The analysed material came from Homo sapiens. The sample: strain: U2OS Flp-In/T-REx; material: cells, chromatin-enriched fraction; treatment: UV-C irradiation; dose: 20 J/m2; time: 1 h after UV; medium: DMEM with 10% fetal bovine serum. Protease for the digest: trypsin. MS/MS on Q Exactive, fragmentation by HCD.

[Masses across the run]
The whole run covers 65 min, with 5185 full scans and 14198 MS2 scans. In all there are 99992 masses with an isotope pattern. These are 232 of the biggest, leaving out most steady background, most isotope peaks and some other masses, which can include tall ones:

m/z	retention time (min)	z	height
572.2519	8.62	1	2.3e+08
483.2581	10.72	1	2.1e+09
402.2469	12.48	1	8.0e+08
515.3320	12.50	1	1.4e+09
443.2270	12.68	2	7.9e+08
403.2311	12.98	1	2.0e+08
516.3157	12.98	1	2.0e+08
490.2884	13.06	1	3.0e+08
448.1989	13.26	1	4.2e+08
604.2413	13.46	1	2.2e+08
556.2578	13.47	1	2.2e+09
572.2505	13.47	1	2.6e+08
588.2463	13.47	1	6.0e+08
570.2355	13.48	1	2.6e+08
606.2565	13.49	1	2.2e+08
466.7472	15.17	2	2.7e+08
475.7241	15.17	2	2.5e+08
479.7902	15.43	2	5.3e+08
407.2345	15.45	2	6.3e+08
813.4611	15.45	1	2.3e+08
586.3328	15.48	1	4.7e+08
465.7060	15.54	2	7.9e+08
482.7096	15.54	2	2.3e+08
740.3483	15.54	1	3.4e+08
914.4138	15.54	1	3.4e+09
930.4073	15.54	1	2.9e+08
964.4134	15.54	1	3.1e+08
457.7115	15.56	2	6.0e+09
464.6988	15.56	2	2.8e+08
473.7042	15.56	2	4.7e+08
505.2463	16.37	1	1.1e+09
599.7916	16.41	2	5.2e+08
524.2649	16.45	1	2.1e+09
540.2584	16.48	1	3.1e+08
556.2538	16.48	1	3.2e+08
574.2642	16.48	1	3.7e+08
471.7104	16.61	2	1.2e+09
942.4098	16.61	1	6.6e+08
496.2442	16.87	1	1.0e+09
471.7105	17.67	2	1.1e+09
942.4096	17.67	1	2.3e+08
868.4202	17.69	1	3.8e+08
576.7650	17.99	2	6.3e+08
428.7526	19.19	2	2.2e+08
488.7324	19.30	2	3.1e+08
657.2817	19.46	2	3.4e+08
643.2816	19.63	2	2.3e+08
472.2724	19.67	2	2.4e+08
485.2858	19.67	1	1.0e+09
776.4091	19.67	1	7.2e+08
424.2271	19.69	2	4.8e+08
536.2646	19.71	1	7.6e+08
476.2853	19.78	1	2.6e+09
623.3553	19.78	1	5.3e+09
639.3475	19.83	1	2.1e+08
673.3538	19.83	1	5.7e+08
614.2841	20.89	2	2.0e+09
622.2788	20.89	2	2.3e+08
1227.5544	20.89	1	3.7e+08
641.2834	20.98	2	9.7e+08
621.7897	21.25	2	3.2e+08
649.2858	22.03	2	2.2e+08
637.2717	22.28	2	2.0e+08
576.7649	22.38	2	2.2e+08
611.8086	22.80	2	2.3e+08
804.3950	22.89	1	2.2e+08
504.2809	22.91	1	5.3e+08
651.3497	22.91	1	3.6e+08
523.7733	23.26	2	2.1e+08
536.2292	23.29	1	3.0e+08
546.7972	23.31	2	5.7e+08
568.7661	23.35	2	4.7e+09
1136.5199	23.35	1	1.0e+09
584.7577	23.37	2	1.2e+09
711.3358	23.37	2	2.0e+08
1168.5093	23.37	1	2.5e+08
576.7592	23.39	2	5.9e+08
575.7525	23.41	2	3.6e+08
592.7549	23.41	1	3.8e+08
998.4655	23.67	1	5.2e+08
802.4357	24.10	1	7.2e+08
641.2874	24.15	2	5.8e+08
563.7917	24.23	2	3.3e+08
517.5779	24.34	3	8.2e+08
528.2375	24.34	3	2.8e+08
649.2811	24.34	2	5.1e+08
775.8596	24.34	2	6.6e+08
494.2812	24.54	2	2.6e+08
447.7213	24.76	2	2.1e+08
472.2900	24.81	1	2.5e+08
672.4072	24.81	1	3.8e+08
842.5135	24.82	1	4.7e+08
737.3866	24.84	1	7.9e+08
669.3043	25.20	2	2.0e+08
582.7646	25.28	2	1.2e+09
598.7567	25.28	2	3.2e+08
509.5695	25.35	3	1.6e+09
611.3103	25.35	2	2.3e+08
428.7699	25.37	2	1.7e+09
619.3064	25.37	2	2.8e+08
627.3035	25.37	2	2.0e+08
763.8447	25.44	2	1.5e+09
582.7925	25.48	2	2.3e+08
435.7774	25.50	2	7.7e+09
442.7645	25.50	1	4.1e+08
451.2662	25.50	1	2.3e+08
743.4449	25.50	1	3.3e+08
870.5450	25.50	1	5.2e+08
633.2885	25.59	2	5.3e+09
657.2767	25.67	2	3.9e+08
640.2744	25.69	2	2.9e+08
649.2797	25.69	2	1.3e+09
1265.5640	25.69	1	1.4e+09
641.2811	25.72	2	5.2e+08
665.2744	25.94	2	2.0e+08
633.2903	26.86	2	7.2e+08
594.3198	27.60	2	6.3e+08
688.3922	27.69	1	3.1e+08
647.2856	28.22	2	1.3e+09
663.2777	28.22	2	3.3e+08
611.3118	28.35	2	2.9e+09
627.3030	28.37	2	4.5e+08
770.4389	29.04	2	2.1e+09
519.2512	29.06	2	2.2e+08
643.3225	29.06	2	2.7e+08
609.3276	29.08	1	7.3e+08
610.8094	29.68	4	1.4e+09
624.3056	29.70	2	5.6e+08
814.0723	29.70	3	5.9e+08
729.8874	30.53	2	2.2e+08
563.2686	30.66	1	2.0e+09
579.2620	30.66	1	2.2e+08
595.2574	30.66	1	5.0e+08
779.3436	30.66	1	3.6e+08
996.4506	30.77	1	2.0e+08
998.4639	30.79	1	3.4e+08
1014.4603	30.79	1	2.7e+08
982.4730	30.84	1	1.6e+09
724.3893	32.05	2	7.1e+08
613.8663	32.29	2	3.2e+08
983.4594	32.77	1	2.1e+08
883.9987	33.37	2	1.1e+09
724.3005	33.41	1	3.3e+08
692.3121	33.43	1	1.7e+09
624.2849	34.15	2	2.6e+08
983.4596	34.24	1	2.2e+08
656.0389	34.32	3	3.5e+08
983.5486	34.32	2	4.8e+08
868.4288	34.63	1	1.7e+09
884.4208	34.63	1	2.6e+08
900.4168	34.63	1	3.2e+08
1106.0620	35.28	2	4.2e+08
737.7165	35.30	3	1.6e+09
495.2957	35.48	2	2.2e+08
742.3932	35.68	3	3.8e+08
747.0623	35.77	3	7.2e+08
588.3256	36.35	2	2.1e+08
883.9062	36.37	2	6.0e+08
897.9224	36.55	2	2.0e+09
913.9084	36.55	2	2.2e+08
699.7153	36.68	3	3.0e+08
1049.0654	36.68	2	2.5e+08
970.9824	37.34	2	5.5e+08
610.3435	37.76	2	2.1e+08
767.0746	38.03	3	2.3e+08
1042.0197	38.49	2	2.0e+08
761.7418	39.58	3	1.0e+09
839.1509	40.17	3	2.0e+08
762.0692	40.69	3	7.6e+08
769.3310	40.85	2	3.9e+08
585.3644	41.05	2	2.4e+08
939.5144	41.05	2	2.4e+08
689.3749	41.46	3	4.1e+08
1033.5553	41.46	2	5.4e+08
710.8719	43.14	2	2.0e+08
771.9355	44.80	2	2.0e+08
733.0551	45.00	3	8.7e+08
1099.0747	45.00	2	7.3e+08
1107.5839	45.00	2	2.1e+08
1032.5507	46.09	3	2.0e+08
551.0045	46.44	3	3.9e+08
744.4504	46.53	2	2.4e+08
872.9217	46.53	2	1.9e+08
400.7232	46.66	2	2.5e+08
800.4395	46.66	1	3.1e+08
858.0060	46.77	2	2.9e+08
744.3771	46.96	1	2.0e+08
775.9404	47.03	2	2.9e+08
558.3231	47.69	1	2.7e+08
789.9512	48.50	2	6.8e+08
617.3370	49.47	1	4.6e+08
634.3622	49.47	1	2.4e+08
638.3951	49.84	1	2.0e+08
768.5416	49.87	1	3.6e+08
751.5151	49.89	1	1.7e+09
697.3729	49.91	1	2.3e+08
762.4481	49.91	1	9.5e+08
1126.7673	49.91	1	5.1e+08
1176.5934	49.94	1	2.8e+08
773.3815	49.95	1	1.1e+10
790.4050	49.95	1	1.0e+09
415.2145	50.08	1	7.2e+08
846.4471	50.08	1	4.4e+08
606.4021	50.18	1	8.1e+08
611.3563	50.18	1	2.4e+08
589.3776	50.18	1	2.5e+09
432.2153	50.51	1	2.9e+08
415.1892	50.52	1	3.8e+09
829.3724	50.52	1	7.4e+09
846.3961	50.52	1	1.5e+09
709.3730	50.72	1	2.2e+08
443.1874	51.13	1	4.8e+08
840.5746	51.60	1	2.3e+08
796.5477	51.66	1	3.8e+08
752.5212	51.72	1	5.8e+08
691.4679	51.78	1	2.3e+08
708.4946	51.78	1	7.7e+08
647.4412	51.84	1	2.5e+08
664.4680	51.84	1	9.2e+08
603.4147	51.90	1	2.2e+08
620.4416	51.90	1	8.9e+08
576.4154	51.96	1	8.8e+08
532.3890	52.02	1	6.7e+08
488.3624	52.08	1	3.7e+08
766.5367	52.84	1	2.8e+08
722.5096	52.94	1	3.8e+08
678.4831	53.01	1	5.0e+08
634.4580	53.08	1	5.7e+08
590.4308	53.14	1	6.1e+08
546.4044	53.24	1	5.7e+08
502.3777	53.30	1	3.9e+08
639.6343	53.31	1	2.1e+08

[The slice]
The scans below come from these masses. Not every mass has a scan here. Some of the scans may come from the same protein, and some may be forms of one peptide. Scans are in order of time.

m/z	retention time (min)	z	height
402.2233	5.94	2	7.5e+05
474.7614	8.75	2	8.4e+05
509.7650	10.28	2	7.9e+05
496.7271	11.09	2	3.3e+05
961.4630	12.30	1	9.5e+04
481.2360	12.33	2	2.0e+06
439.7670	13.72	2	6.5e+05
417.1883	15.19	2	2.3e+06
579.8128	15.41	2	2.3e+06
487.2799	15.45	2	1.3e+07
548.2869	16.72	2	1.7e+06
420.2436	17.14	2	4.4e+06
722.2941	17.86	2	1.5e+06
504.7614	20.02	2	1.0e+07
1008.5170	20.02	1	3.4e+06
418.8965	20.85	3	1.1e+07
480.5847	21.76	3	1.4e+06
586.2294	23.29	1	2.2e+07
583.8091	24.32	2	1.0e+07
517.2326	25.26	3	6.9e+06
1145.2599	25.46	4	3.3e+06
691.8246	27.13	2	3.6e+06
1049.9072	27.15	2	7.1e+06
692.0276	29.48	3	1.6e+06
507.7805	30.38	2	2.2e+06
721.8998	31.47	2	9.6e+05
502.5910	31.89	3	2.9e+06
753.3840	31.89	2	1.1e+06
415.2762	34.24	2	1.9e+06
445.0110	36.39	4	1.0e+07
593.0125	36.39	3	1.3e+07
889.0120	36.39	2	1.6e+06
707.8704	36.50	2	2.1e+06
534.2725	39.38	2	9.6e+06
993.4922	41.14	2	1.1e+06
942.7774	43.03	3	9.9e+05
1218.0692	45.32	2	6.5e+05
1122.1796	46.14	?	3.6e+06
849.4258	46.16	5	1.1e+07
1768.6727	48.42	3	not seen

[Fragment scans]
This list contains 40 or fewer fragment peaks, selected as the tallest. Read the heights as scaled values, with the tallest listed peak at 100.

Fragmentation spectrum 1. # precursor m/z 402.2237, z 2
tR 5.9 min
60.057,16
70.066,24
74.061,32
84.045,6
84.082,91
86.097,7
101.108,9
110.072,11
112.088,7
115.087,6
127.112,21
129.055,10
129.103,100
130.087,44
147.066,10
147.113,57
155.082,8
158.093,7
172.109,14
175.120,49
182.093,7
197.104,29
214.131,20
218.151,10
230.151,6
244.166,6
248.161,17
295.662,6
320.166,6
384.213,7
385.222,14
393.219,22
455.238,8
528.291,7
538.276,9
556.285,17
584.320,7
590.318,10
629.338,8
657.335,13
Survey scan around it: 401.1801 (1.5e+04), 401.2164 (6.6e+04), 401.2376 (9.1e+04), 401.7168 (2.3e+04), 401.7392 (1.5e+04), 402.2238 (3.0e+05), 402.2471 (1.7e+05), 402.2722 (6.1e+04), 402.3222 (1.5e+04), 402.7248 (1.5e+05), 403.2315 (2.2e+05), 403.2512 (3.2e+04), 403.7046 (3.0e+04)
Proposed peptide: GRPSGTTK
Probability correct: 99%
Other possibilities: none
Annotation: 147.113: y1, 248.161: y2, 590.318: y6, 295.662: y6++, 214.131: b2, 455.238: b5, 556.285: b6, 657.335: b7, 129.103: y1-H2O, 130.087: y1-NH3, 230.151: y2-H2O, 197.104: b2-NH3, 538.276: b6-H2O, 320.166: b7-H2O++, 528.291: a6, 629.338: a7, 393.219: p-H2O++, 70.066: Imm-P, 74.061: Imm-T, 84.082: Imm-K-NH3, 101.108: Imm-K, 112.088: Imm-R-NH3

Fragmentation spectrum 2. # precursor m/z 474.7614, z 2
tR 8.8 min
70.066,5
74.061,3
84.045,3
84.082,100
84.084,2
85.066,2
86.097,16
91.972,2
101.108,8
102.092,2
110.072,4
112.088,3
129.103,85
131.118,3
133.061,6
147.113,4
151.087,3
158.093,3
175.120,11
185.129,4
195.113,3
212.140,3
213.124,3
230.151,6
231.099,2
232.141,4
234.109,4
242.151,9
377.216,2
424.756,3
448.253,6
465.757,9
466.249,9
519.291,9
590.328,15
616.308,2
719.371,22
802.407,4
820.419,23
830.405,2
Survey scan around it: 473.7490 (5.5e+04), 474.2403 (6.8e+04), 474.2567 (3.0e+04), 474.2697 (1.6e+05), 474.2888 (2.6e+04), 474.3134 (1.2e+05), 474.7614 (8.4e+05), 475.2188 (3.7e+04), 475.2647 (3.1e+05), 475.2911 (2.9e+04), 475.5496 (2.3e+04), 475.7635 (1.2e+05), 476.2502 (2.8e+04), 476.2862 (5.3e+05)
Proposed peptide: KTEAAATTR
Probability correct: 99%
Other possibilities: none
Annotation: 175.120: y1, 377.216: y3, 448.253: y4, 519.291: y5, 590.328: y6, 719.371: y7, 820.419: y8, 230.151: b2, 158.093: y1-NH3, 802.407: y8-H2O, 212.140: b2-H2O, 213.124: b2-NH3, 101.108: a1, 465.757: p-H2O++, 466.249: p-NH3++, 74.061: Imm-T, 84.045: Imm-E-H2O, 84.082: Imm-K-NH3, 112.088: Imm-R-NH3

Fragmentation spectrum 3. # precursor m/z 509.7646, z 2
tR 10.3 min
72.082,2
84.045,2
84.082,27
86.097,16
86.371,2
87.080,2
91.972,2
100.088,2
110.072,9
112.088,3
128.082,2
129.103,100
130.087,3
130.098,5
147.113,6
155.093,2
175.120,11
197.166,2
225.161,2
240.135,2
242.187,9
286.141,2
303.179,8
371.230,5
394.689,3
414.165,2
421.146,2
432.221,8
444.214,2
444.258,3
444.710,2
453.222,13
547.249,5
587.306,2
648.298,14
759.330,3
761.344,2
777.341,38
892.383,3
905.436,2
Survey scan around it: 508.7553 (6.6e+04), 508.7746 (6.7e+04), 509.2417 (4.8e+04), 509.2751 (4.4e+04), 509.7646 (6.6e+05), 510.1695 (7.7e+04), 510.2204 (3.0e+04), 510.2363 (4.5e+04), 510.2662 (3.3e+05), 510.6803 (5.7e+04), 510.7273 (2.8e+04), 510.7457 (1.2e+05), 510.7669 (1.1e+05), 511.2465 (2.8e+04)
Proposed peptide: IKETDEQR
Probability correct: 99%
Other possibilities: none
Annotation: 175.120: y1, 303.179: y2, 432.221: y3, 547.249: y4, 648.298: y5, 777.341: y6, 905.436: y7, 453.222: y7++, 242.187: b2, 371.230: b3, 587.306: b5, 759.330: y6-H2O, 444.214: y7-H2O++, 444.710: y7-NH3++, 225.161: b2-NH3, 84.045: Imm-E-H2O, 84.082: Imm-K-NH3, 86.097: Imm-L/I, 112.088: Imm-R-NH3

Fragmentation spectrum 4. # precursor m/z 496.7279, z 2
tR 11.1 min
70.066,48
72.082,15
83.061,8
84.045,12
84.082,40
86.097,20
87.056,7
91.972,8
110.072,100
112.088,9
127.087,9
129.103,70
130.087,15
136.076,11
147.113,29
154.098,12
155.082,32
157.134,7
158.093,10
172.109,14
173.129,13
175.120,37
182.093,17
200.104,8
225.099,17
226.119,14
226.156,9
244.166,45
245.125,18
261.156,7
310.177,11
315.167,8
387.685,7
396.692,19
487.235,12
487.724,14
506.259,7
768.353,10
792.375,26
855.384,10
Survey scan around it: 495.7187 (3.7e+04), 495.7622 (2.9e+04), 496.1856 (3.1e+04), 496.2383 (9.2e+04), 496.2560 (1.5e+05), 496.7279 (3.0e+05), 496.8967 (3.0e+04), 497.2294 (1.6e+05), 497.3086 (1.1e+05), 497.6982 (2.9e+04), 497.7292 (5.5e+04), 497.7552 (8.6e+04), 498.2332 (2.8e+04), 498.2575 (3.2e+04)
Proposed peptide: HSFDSASNK
Probability correct: 99%
Other possibilities: none
Annotation: 147.113: y1, 261.156: y2, 506.259: y5, 768.353: y7, 855.384: y8, 225.099: b2, 129.103: y1-H2O, 130.087: y1-NH3, 487.724: p-H2O++, 84.082: Imm-K-NH3, 87.056: Imm-N, 110.072: Imm-H

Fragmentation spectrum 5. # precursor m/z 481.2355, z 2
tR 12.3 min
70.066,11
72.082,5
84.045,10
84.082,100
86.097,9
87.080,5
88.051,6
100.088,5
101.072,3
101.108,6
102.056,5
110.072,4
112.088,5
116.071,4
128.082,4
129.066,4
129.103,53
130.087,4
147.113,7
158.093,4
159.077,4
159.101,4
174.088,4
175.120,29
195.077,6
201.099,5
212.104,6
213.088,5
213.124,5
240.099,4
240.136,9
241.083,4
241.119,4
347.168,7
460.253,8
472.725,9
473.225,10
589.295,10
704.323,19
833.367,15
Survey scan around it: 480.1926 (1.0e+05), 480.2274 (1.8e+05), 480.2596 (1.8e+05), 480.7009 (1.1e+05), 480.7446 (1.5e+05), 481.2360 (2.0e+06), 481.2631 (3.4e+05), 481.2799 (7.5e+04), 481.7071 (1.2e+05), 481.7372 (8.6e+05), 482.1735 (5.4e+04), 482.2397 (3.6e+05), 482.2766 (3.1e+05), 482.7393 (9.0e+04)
Proposed peptide: KEDELGDR
Probability correct: 99%
Other possibilities: none
Annotation: 175.120: y1, 347.168: y3, 460.253: y4, 589.295: y5, 704.323: y6, 833.367: y7, 158.093: y1-NH3, 240.136: b2-H2O, 241.119: b2-NH3, 101.108: a1, 472.725: p-NH3++, 84.045: Imm-E-H2O, 84.082: Imm-K-NH3, 86.097: Imm-L/I, 102.056: Imm-E, 112.088: Imm-R-NH3, 473.225: p-NH3++ isotope

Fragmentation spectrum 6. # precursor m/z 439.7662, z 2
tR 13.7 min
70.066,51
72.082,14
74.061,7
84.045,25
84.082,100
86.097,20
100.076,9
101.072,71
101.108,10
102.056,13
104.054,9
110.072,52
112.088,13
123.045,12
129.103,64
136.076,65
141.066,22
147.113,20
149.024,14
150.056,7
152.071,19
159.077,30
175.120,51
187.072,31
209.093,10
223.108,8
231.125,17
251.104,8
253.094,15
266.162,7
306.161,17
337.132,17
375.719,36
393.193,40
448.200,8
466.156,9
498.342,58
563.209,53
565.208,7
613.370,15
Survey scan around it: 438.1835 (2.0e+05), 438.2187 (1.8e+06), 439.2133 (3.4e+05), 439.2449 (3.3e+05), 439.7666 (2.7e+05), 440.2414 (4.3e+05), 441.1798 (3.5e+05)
Proposed peptide: KHDPLLR
Probability correct: 98%
Other possibilities: none
Annotation: 175.120: y1, 498.342: y4, 613.370: y5, 375.719: y6++, 266.162: b2, 101.108: a1, 70.066: Imm-P, 84.082: Imm-K-NH3, 86.097: Imm-L/I, 110.072: Imm-H, 112.088: Imm-R-NH3

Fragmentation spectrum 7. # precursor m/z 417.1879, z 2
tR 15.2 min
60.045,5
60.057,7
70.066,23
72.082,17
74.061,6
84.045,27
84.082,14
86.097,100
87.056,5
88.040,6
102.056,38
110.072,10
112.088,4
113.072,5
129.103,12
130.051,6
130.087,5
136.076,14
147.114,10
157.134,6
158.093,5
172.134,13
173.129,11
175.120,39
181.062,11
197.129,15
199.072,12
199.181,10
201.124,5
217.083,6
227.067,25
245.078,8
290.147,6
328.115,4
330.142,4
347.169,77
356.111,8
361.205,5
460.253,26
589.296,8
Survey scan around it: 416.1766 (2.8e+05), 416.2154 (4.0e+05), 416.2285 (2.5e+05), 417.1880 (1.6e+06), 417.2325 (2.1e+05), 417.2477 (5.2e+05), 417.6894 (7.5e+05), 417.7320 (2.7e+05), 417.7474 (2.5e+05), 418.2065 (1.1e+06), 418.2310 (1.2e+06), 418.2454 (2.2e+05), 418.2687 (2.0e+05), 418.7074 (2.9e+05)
Relative to scan 5, this peptide measures about 128.10 Da lighter. Shared peaks include scan 5's y1, y3, y4 and y5.
Proposed peptide: EDELGDR
Probability correct: 99%
Other possibilities: none
Annotation: 175.120: y1, 290.147: y2, 347.169: y3, 460.253: y4, 589.296: y5, 245.078: b2, 158.093: y1-NH3, 330.142: y3-NH3, 227.067: b2-H2O, 356.111: b3-H2O, 102.056: a1, 217.083: a2, 84.045: Imm-E-H2O, 86.097: Imm-L/I, 88.040: Imm-D, 112.088: Imm-R-NH3

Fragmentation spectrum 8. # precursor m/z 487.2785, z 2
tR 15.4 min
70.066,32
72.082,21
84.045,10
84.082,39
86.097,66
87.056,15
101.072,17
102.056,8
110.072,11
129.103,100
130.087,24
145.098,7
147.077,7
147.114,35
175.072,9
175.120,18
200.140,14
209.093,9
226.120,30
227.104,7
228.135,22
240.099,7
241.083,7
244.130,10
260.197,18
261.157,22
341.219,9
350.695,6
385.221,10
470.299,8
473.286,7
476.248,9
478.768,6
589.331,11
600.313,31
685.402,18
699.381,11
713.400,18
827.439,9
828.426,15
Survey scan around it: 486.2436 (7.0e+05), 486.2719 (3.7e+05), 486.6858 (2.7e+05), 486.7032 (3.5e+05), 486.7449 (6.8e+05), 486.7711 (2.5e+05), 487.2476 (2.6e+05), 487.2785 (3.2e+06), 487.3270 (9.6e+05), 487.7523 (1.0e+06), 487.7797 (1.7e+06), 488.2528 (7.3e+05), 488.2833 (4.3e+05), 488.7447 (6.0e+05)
Proposed peptide: RIDTNLNK
Probability correct: 98%
Other possibilities: none
Annotation: 147.114: y1, 261.157: y2, 589.331: y5, 385.221: b3, 600.313: b5, 713.400: b6, 827.439: b7, 129.103: y1-H2O, 130.087: y1-NH3, 244.130: y2-NH3, 685.402: a6, 478.768: p-NH3++, 84.082: Imm-K-NH3, 86.097: Imm-L/I, 87.056: Imm-N

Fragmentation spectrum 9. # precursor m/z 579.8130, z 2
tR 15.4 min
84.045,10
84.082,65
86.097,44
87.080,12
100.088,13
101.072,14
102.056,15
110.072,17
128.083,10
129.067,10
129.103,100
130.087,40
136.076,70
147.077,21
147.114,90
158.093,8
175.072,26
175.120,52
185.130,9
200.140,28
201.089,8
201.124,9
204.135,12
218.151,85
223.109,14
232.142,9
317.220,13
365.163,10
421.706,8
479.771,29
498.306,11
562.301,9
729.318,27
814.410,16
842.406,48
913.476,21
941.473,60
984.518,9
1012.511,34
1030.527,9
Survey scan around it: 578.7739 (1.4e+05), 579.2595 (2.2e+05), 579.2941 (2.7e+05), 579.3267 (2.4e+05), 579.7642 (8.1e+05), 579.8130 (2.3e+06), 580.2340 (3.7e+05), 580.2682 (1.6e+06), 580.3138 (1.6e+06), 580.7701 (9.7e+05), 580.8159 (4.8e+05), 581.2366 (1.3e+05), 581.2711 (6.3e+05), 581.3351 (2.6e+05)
Proposed peptide: AEDREQLVAK
Probability correct: 99%
Other possibilities: none
Annotation: 147.114: y1, 218.151: y2, 317.220: y3, 479.771: y8++, 201.089: b2, 729.318: b6, 365.163: b6++, 842.406: b7, 421.706: b7++, 941.473: b8, 1012.511: b9, 129.103: y1-H2O, 130.087: y1-NH3, 200.140: y2-H2O, 201.124: y2-NH3, 814.410: a7, 913.476: a8, 984.518: a9, 84.045: Imm-E-H2O, 84.082: Imm-K-NH3, 86.097: Imm-L/I, 101.072: Imm-Q, 102.056: Imm-E

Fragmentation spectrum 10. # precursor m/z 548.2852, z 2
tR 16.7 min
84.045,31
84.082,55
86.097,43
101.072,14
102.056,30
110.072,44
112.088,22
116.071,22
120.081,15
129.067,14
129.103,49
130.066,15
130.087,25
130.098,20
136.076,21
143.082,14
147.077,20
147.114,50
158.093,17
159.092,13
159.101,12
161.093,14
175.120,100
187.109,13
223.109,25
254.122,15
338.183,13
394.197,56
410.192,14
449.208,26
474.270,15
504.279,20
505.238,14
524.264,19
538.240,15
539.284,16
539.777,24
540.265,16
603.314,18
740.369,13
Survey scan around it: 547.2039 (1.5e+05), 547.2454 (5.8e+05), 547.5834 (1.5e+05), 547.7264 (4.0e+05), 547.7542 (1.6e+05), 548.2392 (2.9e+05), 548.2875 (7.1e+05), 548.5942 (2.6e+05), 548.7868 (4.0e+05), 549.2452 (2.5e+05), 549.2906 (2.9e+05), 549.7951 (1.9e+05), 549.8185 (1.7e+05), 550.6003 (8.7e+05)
Proposed peptide: QNLHEIGER
Probability correct: 99%
Other possibilities: none
Annotation: 175.120: y1, 474.270: y4, 603.314: y5, 740.369: y6, 158.093: y1-NH3, 338.183: b3-H2O, 101.072: a1, 539.284: p-H2O++, 539.777: p-NH3++, 84.045: Imm-E-H2O, 86.097: Imm-L/I, 102.056: Imm-E, 110.072: Imm-H, 112.088: Imm-R-NH3

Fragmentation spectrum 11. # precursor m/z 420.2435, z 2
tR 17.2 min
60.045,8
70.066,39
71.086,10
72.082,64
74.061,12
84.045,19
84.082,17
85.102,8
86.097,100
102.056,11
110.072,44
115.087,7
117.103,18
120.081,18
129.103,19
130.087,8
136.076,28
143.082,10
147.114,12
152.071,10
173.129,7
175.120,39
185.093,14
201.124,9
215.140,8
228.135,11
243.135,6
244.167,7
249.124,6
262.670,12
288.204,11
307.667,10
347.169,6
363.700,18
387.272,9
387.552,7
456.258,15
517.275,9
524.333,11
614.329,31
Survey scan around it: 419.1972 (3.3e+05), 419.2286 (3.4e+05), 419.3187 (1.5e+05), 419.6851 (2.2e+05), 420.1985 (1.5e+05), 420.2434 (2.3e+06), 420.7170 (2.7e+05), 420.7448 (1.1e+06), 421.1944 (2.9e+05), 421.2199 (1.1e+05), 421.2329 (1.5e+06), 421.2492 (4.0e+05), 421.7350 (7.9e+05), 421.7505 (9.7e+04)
Proposed peptide: ISDHVLR
Probability correct: 99%
Other possibilities: none
Annotation: 175.120: y1, 288.204: y2, 387.272: y3, 524.333: y4, 262.670: y4++, 363.700: y6++, 201.124: b2, 173.129: a2, 60.045: Imm-S, 72.082: Imm-V, 86.097: Imm-L/I, 110.072: Imm-H

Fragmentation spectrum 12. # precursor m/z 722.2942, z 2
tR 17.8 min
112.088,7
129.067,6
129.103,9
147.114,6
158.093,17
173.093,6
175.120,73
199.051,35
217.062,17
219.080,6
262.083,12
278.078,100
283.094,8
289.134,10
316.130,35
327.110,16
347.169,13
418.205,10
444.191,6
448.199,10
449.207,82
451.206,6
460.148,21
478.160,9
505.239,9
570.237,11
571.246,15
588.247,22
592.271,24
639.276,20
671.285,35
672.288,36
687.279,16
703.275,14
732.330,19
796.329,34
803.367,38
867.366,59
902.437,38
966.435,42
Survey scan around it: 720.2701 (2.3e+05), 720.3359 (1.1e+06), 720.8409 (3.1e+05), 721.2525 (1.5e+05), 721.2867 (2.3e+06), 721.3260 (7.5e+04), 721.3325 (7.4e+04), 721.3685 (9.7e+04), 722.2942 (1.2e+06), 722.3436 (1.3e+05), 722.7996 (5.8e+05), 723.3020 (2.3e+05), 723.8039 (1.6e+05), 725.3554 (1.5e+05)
Proposed peptide: not identified

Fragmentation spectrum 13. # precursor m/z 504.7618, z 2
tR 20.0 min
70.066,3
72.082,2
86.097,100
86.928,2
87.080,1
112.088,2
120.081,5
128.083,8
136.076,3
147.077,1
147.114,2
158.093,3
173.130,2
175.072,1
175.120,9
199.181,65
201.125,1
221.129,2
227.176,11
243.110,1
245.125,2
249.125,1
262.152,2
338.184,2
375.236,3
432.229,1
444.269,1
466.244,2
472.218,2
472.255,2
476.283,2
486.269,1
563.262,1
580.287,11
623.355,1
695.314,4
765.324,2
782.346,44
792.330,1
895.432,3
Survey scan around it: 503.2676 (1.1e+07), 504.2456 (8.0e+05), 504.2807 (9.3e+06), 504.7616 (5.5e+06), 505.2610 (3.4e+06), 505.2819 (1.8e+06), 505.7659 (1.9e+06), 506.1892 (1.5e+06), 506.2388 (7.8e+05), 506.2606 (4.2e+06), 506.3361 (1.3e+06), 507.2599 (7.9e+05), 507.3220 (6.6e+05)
Proposed peptide: LISDNQYR
Probability correct: 99%
Other possibilities: none
Annotation: 175.120: y1, 338.184: y2, 466.244: y3, 580.287: y4, 695.314: y5, 782.346: y6, 895.432: y7, 227.176: b2, 158.093: y1-NH3, 563.262: y4-NH3, 765.324: y6-NH3, 199.181: a2, 173.130: internal IS-CO, 201.125: internal IS, 243.110: internal NQ, 86.097: Imm-L/I, 112.088: Imm-R-NH3, 136.076: Imm-Y

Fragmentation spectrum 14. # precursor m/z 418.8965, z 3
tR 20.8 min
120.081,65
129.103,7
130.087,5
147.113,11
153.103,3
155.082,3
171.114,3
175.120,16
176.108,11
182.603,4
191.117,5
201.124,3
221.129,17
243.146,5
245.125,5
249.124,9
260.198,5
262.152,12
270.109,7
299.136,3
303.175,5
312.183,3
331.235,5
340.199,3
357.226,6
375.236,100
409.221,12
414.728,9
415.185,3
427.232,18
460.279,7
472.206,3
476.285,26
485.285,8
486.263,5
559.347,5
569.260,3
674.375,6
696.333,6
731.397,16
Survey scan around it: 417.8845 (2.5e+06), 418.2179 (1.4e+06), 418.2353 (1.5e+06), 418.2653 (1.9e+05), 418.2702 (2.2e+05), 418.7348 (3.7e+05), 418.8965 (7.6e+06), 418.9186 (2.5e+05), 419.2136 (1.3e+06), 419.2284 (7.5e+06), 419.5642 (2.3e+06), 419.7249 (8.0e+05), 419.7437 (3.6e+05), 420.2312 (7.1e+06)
Proposed peptide: KGGPSPGDVEAIK
Probability correct: 99%
Other possibilities: none
Annotation: 147.113: y1, 260.198: y2, 331.235: y3, 460.279: y4, 559.347: y5, 674.375: y6, 731.397: y7, 414.728: y8++, 243.146: b3, 340.199: b4, 427.232: b5, 696.333: b8, 129.103: y1-H2O, 130.087: y1-NH3, 409.221: b5-H2O, 270.109: internal PGD, 299.136: internal GGPS, 415.185: internal DVEA, 569.260: internal PGDVEA

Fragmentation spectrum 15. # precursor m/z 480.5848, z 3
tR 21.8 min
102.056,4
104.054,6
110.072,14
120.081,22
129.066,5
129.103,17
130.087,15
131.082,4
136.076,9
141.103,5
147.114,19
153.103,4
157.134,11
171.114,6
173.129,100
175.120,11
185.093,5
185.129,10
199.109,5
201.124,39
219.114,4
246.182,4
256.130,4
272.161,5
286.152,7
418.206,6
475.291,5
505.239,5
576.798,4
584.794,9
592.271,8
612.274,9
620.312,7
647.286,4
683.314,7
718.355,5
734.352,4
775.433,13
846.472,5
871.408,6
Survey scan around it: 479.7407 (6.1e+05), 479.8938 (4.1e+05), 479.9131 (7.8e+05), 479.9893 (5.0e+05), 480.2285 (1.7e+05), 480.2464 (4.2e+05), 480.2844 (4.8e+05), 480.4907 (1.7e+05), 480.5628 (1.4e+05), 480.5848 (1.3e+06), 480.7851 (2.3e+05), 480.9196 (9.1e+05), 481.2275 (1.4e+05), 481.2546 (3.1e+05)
Proposed peptide: SLAPSIH[+15.9949]GHDYVK
Probability correct: 40%
Other possibilities: SLAPSIHGH[+15.9949]DYVK, probability 30%
The peaks do not settle the modification site.
Annotation for the first candidate: 147.114: y1, 246.182: y2, 718.355: y6, 871.408: y7, 584.794: y10++, 620.312: y11++, 201.124: b2, 272.161: b3, 129.103: y1-H2O, 130.087: y1-NH3, 173.129: a2, 157.134: internal LA-CO, 185.093: internal PS, 185.129: internal LA, 256.130: internal APS, 110.072: Imm-H, 136.076: Imm-Y

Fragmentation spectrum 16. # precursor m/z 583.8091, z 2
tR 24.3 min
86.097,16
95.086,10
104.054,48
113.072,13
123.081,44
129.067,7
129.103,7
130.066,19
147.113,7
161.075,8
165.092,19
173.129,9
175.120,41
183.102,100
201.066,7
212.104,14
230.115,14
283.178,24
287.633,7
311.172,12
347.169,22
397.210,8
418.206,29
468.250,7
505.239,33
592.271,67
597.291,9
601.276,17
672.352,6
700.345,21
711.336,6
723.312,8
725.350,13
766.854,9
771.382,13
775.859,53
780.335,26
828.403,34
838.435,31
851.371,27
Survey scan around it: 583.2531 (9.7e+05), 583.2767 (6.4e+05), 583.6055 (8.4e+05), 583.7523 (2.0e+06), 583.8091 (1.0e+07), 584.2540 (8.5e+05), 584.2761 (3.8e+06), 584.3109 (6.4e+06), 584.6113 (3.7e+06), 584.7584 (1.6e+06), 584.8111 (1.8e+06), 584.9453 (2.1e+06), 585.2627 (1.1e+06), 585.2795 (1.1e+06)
Proposed peptide: AGTVLQEASYK
Probability correct: 99%
Other possibilities: none
Annotation: 147.113: y1, 397.210: y3, 468.250: y4, 597.291: y5, 725.350: y6, 838.435: y7, 129.067: b2, 230.115: b3, 129.103: y1-H2O, 212.104: b3-H2O, 311.172: b4-H2O, 86.097: Imm-L/I

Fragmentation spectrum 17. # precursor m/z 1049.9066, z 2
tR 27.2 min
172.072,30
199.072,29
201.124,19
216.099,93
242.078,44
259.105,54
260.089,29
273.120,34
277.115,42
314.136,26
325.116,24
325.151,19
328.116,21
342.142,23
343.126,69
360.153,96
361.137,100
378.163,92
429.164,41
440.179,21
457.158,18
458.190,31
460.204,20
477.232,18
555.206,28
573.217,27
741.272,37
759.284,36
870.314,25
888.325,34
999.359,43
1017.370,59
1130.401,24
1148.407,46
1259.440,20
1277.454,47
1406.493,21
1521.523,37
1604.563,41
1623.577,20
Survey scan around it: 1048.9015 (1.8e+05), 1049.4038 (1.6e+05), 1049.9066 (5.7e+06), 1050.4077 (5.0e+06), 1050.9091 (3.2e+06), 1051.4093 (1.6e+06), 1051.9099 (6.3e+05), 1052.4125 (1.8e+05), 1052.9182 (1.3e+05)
Proposed peptide: SGPTDDGEEEMEEDTVTNGS
Probability correct: 99%
Other possibilities: none
Annotation: 277.115: y3, 378.163: y4, 477.232: y5, 458.190: b5, 573.217: b6, 759.284: b8, 888.325: b9, 1017.370: b10, 1148.407: b11, 1277.454: b12, 1406.493: b13, 1521.523: b14, 259.105: y3-H2O, 260.089: y3-NH3, 360.153: y4-H2O, 361.137: y4-NH3, 460.204: y5-NH3, 325.151: b4-H2O, 440.179: b5-H2O, 555.206: b6-H2O, 741.272: b8-H2O, 870.314: b9-H2O, 999.359: b10-H2O, 1130.401: b11-H2O, 1259.440: b12-H2O, 1604.563: b15-H2O, 172.072: internal NG, 201.124: internal TV, 216.099: internal TN, 273.120: internal TNG, 314.136: internal PTD, 429.164: internal PTDD

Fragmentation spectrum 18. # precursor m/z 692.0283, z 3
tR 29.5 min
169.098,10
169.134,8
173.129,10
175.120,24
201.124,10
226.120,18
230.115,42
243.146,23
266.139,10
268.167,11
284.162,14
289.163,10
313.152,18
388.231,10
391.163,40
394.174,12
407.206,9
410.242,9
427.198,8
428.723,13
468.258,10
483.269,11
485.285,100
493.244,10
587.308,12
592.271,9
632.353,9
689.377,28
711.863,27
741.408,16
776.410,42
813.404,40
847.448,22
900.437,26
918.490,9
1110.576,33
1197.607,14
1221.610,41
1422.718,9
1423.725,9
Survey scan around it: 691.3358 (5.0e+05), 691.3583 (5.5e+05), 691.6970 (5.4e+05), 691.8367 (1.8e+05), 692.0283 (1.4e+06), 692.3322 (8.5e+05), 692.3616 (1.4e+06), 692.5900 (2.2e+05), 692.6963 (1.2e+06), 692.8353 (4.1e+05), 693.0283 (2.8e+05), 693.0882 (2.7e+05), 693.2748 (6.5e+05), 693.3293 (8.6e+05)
Proposed peptide: AGNPAVAAPQSPLSPEGAHFR
Probability correct: 90%
Other possibilities: none
Annotation: 175.120: y1, 587.308: y5, 813.404: y7, 407.206: y7++, 900.437: y8, 1110.576: y10, 1197.607: y11, 1422.718: y13, 711.863: y13++, 394.174: b5-NH3, 493.244: b6-NH3, 268.167: internal PAV, 313.152: internal PQS, 410.242: internal PAVAA, 1423.725: y13 isotope

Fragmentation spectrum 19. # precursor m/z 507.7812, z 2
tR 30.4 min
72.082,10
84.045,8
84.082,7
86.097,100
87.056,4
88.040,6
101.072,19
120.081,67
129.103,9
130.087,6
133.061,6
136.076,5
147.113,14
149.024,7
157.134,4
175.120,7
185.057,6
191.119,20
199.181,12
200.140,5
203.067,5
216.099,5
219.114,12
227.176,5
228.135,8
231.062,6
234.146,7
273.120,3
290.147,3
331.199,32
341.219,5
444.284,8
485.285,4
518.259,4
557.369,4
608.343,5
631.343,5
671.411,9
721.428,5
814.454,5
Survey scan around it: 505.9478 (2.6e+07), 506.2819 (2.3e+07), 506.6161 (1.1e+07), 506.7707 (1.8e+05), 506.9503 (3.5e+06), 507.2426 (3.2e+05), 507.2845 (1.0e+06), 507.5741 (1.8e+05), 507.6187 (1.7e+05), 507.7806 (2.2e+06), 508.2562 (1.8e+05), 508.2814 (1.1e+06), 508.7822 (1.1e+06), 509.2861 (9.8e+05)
Proposed peptide: DDINLLPSK
Probability correct: 99%
Other possibilities: none
Annotation: 147.113: y1, 234.146: y2, 331.199: y3, 444.284: y4, 557.369: y5, 671.411: y6, 231.062: b2, 129.103: y1-H2O, 130.087: y1-NH3, 88.040: a1, 203.067: a2, 199.181: internal LL-CO, 200.140: internal IN-CO, 227.176: internal LL, 228.135: internal IN, 341.219: internal INL, 84.082: Imm-K-NH3, 86.097: Imm-L/I, 87.056: Imm-N

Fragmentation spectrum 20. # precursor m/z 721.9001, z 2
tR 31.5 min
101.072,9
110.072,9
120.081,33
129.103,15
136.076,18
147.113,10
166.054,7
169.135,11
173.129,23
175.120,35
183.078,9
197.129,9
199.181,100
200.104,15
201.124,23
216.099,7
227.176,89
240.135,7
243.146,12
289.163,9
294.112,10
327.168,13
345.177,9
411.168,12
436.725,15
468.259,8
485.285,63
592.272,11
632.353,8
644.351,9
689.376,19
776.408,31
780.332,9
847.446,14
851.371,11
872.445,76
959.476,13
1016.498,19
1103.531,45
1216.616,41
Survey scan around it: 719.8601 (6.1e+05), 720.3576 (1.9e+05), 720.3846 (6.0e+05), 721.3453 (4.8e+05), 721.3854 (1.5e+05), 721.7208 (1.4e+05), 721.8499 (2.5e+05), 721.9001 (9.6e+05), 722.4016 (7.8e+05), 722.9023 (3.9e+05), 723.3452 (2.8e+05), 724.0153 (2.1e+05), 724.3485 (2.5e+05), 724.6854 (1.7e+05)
Proposed peptide: IILSGSPMQNNLR
Probability correct: 99%
Other possibilities: none
Annotation: 175.120: y1, 644.351: y5, 872.445: y7, 436.725: y7++, 959.476: y8, 1016.498: y9, 1103.531: y10, 1216.616: y11, 227.176: b2, 199.181: a2, 173.129: internal LS-CO, 201.124: internal LS, 345.177: internal LSGS, 101.072: Imm-Q

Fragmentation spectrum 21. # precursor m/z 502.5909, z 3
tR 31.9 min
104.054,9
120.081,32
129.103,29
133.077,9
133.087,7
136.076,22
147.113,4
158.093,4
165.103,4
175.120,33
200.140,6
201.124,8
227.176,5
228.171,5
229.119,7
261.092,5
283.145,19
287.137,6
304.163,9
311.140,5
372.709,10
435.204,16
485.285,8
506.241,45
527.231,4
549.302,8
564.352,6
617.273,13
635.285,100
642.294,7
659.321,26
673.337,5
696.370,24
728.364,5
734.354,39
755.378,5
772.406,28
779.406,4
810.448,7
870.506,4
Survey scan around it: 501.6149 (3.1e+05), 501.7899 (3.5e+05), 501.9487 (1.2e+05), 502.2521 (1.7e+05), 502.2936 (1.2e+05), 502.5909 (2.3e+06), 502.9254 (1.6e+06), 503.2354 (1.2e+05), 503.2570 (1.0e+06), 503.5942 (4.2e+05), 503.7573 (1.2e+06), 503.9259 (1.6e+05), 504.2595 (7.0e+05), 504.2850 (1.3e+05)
Proposed peptide: VKEGMNIVEAMER
Probability correct: 98%
Other possibilities: none
Annotation: 175.120: y1, 304.163: y2, 435.204: y3, 506.241: y4, 635.285: y5, 734.354: y6, 228.171: b2, 659.321: b6, 772.406: b7, 158.093: y1-NH3, 287.137: y2-NH3, 617.273: y5-H2O, 642.294: b6-NH3, 755.378: b7-NH3, 201.124: internal VE-CO, 229.119: internal VE, 261.092: internal ME, 104.054: Imm-M

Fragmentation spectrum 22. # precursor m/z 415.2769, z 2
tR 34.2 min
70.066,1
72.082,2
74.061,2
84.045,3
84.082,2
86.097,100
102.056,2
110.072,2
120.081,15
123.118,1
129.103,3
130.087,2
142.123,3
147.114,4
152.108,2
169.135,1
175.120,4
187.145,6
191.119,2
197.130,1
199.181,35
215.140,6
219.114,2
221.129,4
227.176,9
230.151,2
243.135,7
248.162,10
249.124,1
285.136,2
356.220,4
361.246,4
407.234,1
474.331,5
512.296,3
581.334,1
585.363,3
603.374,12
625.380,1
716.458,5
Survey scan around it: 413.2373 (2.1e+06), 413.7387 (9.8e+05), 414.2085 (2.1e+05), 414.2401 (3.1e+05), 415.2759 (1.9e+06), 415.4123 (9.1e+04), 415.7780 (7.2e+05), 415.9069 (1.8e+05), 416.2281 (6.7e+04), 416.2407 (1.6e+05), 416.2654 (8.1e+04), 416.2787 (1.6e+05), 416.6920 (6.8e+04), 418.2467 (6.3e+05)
Proposed peptide: LLELLTK
Probability correct: 98%
Other possibilities: none
Annotation: 147.114: y1, 248.162: y2, 361.246: y3, 474.331: y4, 603.374: y5, 716.458: y6, 227.176: b2, 356.220: b3, 129.103: y1-H2O, 130.087: y1-NH3, 230.151: y2-H2O, 585.363: y5-H2O, 199.181: a2, 187.145: internal LT-CO, 197.130: internal LT-H2O, 215.140: internal LT, 243.135: internal LE, 74.061: Imm-T, 84.045: Imm-E-H2O, 84.082: Imm-K-NH3, 86.097: Imm-L/I, 102.056: Imm-E

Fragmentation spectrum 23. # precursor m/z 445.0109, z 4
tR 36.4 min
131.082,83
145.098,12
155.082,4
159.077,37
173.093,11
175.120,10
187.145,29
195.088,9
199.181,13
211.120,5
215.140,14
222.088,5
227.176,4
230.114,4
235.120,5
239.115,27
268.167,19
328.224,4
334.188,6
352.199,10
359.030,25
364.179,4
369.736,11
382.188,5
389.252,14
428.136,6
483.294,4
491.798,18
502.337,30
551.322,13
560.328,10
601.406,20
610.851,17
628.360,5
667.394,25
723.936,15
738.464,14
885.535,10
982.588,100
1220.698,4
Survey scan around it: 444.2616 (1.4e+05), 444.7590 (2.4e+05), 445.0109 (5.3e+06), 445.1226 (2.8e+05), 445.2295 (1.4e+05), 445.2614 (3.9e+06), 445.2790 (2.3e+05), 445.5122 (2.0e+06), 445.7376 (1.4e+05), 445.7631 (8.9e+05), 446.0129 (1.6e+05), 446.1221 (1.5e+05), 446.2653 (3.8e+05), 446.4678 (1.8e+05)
Proposed peptide: SAATLITHPFHVITLR
Probability correct: 99%
Other possibilities: none
Annotation: 175.120: y1, 389.252: y3, 502.337: y4, 601.406: y5, 738.464: y6, 369.736: y6++, 885.535: y7, 982.588: y8, 491.798: y8++, 560.328: y9++, 1220.698: y10, 610.851: y10++, 667.394: y11++, 723.936: y12++, 159.077: b2, 230.114: b3, 551.322: y9-H2O++, 131.082: a2, 145.098: internal AT-CO, 155.082: internal AT-H2O, 173.093: internal AT, 187.145: internal TL-CO, 199.181: internal LI-CO, 211.120: internal TH-CO, 215.140: internal TL, 227.176: internal LI, 235.120: internal HP, 239.115: internal TH, 328.224: internal TLI, 334.188: internal ITH-H2O, 352.199: internal ITH, 382.188: internal HPF

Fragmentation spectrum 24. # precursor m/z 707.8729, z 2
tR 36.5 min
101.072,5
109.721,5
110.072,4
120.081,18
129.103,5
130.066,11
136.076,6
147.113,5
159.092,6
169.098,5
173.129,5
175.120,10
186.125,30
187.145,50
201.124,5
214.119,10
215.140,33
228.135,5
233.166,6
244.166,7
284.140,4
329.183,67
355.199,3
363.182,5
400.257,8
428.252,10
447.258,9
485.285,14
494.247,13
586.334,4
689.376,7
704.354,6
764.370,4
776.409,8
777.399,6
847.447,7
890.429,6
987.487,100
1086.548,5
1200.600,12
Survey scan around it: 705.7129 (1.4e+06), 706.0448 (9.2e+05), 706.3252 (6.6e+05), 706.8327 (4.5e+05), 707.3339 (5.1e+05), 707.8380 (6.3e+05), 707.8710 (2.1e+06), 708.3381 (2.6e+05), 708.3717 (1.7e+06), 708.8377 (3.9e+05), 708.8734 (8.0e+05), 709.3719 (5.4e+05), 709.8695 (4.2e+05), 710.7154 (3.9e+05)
Proposed peptide: TINVPWNQVGMR
Probability correct: 99%
Other possibilities: none
Annotation: 175.120: y1, 363.182: y3, 704.354: y6, 890.429: y7, 987.487: y8, 494.247: y8++, 1086.548: y9, 1200.600: y10, 215.140: b2, 329.183: b3, 428.252: b4, 187.145: a2, 400.257: a4, 186.125: internal NV-CO, 214.119: internal NV, 228.135: internal IN, 284.140: internal PW, 101.072: Imm-Q, 159.092: Imm-W

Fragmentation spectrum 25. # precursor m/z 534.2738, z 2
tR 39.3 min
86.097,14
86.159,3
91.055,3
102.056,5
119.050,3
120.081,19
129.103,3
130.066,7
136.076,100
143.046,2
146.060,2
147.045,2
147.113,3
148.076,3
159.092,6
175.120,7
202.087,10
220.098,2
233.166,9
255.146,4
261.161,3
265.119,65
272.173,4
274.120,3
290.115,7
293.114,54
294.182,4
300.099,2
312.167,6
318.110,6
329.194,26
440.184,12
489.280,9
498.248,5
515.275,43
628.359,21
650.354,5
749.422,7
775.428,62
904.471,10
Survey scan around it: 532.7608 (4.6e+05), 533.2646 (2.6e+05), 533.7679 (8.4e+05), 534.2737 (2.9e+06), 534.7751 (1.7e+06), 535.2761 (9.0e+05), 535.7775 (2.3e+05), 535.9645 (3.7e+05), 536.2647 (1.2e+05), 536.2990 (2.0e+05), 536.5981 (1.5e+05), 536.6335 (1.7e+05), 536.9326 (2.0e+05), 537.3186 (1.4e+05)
Proposed peptide: YEFLWGPR
Probability correct: 99%
Other possibilities: none
Annotation: 175.120: y1, 272.173: y2, 329.194: y3, 515.275: y4, 628.359: y5, 775.428: y6, 904.471: y7, 293.114: b2, 440.184: b3, 255.146: y2-NH3, 312.167: y3-NH3, 498.248: y4-NH3, 265.119: a2, 233.166: internal FL-CO, 261.161: internal FL, 86.097: Imm-L/I, 102.056: Imm-E, 120.081: Imm-F, 136.076: Imm-Y, 159.092: Imm-W

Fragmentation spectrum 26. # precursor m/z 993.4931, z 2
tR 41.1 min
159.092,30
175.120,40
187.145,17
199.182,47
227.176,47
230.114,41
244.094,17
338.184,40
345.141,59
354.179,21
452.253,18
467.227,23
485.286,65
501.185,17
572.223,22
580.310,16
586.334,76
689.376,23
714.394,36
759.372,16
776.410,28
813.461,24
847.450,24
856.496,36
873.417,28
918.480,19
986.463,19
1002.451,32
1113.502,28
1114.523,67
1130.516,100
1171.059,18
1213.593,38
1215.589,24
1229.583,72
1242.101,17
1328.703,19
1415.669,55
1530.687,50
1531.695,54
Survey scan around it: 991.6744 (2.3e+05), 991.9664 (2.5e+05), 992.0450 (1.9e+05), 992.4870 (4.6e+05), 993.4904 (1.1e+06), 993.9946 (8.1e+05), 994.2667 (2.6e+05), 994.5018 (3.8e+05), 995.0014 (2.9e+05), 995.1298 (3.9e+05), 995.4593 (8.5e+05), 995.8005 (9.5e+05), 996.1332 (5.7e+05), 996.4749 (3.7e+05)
Proposed peptide: unidentified

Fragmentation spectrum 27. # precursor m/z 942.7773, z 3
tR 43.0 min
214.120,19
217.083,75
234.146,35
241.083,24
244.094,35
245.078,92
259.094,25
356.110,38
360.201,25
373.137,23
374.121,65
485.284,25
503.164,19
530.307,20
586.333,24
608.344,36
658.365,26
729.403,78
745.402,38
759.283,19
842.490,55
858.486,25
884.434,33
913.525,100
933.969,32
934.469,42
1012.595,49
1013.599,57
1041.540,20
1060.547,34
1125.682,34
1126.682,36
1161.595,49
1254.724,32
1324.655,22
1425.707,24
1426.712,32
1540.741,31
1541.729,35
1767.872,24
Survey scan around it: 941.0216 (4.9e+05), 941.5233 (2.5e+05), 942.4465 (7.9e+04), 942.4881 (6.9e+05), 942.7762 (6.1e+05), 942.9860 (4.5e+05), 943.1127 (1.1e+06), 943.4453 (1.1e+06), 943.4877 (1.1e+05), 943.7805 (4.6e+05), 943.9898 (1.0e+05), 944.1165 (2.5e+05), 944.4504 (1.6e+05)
Proposed peptide: DEEEDQTLVNLDTYTSDLHFQVSK
Probability correct: 99%
Other possibilities: none
Annotation: 234.146: y2, 608.344: y5, 745.402: y6, 858.486: y7, 1060.547: y9, 1161.595: y10, 1324.655: y11, 1425.707: y12, 1540.741: y13, 1767.872: y15, 884.434: y15++, 933.969: y16++, 245.078: b2, 374.121: b3, 503.164: b4, 356.110: b3-H2O, 217.083: a2, 214.120: internal VN, 241.083: internal EE-H2O, 244.094: internal DQ, 259.094: internal EE, 373.137: internal EDQ, 934.469: y16++ isotope, 1426.712: y12 isotope

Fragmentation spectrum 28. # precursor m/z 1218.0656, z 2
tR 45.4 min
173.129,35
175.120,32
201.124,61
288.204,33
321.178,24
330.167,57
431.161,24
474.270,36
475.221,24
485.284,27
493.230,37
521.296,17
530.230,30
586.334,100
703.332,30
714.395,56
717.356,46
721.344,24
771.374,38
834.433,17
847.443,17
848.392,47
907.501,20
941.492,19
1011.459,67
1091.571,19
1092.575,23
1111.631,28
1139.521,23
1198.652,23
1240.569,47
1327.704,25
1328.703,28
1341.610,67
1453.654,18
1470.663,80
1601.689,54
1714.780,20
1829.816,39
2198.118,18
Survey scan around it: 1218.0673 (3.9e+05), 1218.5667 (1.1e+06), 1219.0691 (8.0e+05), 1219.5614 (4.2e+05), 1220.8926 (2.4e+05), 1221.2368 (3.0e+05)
Proposed peptide: SLEYIDLMETTQYMNEGELR
Probability correct: 99%
Other possibilities: none
Annotation: 175.120: y1, 288.204: y2, 474.270: y4, 717.356: y6, 848.392: y7, 1011.459: y8, 1139.521: y9, 1240.569: y10, 1341.610: y11, 1470.663: y12, 1601.689: y13, 1714.780: y14, 1829.816: y15, 201.124: b2, 330.167: b3, 493.230: b4, 721.344: b6, 834.433: b7, 475.221: b4-H2O, 703.332: b6-H2O, 173.129: a2

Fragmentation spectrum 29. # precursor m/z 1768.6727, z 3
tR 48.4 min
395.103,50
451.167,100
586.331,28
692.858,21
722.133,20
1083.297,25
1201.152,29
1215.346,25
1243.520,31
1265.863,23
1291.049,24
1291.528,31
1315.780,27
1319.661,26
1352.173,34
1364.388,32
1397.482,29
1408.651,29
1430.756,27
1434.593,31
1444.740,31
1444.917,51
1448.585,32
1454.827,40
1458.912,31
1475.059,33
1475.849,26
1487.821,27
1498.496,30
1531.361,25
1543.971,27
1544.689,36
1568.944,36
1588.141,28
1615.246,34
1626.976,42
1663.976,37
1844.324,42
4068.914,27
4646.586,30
Proposed peptide: unassigned

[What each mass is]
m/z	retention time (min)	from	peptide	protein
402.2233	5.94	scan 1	GRPSGTTK	C5orf24
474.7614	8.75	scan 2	KTEAAATTR	MAP4
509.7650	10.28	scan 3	IKETDEQR	ERCC2
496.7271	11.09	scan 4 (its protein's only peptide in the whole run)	HSFDSASNK	ESCO1 (rests on one peptide)
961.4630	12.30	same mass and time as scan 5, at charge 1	KEDELGDR	IL18
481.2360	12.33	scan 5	KEDELGDR	IL18
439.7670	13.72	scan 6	KHDPLLR	INPP5K
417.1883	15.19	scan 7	EDELGDR	IL18
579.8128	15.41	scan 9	AEDREQLVAK	DHRS2
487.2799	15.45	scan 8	RIDTNLNK	SDHB
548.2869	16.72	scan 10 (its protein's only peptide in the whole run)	QNLHEIGER	PPHLN1 (rests on one peptide)
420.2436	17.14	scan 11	ISDHVLR	MCM3
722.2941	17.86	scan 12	no label	-
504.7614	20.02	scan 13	LISDNQYR	MCM3
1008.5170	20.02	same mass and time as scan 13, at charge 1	LISDNQYR	MCM3
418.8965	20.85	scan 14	KGGPSPGDVEAIK	SNRPA1
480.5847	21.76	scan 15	SLAPSIH[+15.9949]GHDYVK (only a guess)	MCM3, if the peptide is right
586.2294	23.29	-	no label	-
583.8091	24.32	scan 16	AGTVLQEASYK	CORO2A
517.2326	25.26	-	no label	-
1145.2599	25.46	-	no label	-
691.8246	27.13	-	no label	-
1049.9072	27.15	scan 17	SGPTDDGEEEMEEDTVTNGS	SNRPA1
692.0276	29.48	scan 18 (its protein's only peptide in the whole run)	AGNPAVAAPQSPLSPEGAHFR	RBP1 (or a close relative) (rests on one peptide)
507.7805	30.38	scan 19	DDINLLPSK	TPX2
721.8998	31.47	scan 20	IILSGSPMQNNLR	ERCC6
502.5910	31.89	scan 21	VKEGMNIVEAMER	PPIA
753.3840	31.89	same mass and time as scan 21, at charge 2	VKEGMNIVEAMER	PPIA
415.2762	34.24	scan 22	LLELLTK	MYD88 (or a close relative)
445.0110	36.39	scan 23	SAATLITHPFHVITLR	MTCH2
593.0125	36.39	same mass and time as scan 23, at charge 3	SAATLITHPFHVITLR	MTCH2
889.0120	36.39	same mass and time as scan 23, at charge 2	SAATLITHPFHVITLR	MTCH2
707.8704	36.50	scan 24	TINVPWNQVGMR	HDAC6
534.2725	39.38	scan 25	YEFLWGPR	MAGEA4 (or a close relative)
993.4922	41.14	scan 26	no label	-
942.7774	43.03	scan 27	DEEEDQTLVNLDTYTSDLHFQVSK	HNRNPUL2
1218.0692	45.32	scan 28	SLEYIDLMETTQYMNEGELR	HDAC6
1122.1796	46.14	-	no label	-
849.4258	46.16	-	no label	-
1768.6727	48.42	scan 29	no label	-

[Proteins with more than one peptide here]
- Scans 5 and 7: 2 peptides of Interleukin-18 (IL18, Q14116). These scans cover residues 176-183 of its 193 residues.
- Scans 11 and 13: 2 peptides of DNA replication licensing factor MCM3 (MCM3, P25205). These scans cover residues 39-46 and 497-503 of its 808 residues. Scan 15 may belong here too.
- Scans 14 and 17: 2 peptides of U2 small nuclear ribonucleoprotein A' (SNRPA1, P09661). These scans cover residues 193-205 and 236-255 of its 255 residues.
- Scans 24 and 28: 2 peptides of Protein deacetylase HDAC6 (HDAC6, Q9UBN7). These scans cover residues 146-165 and 304-315 of its 1215 residues.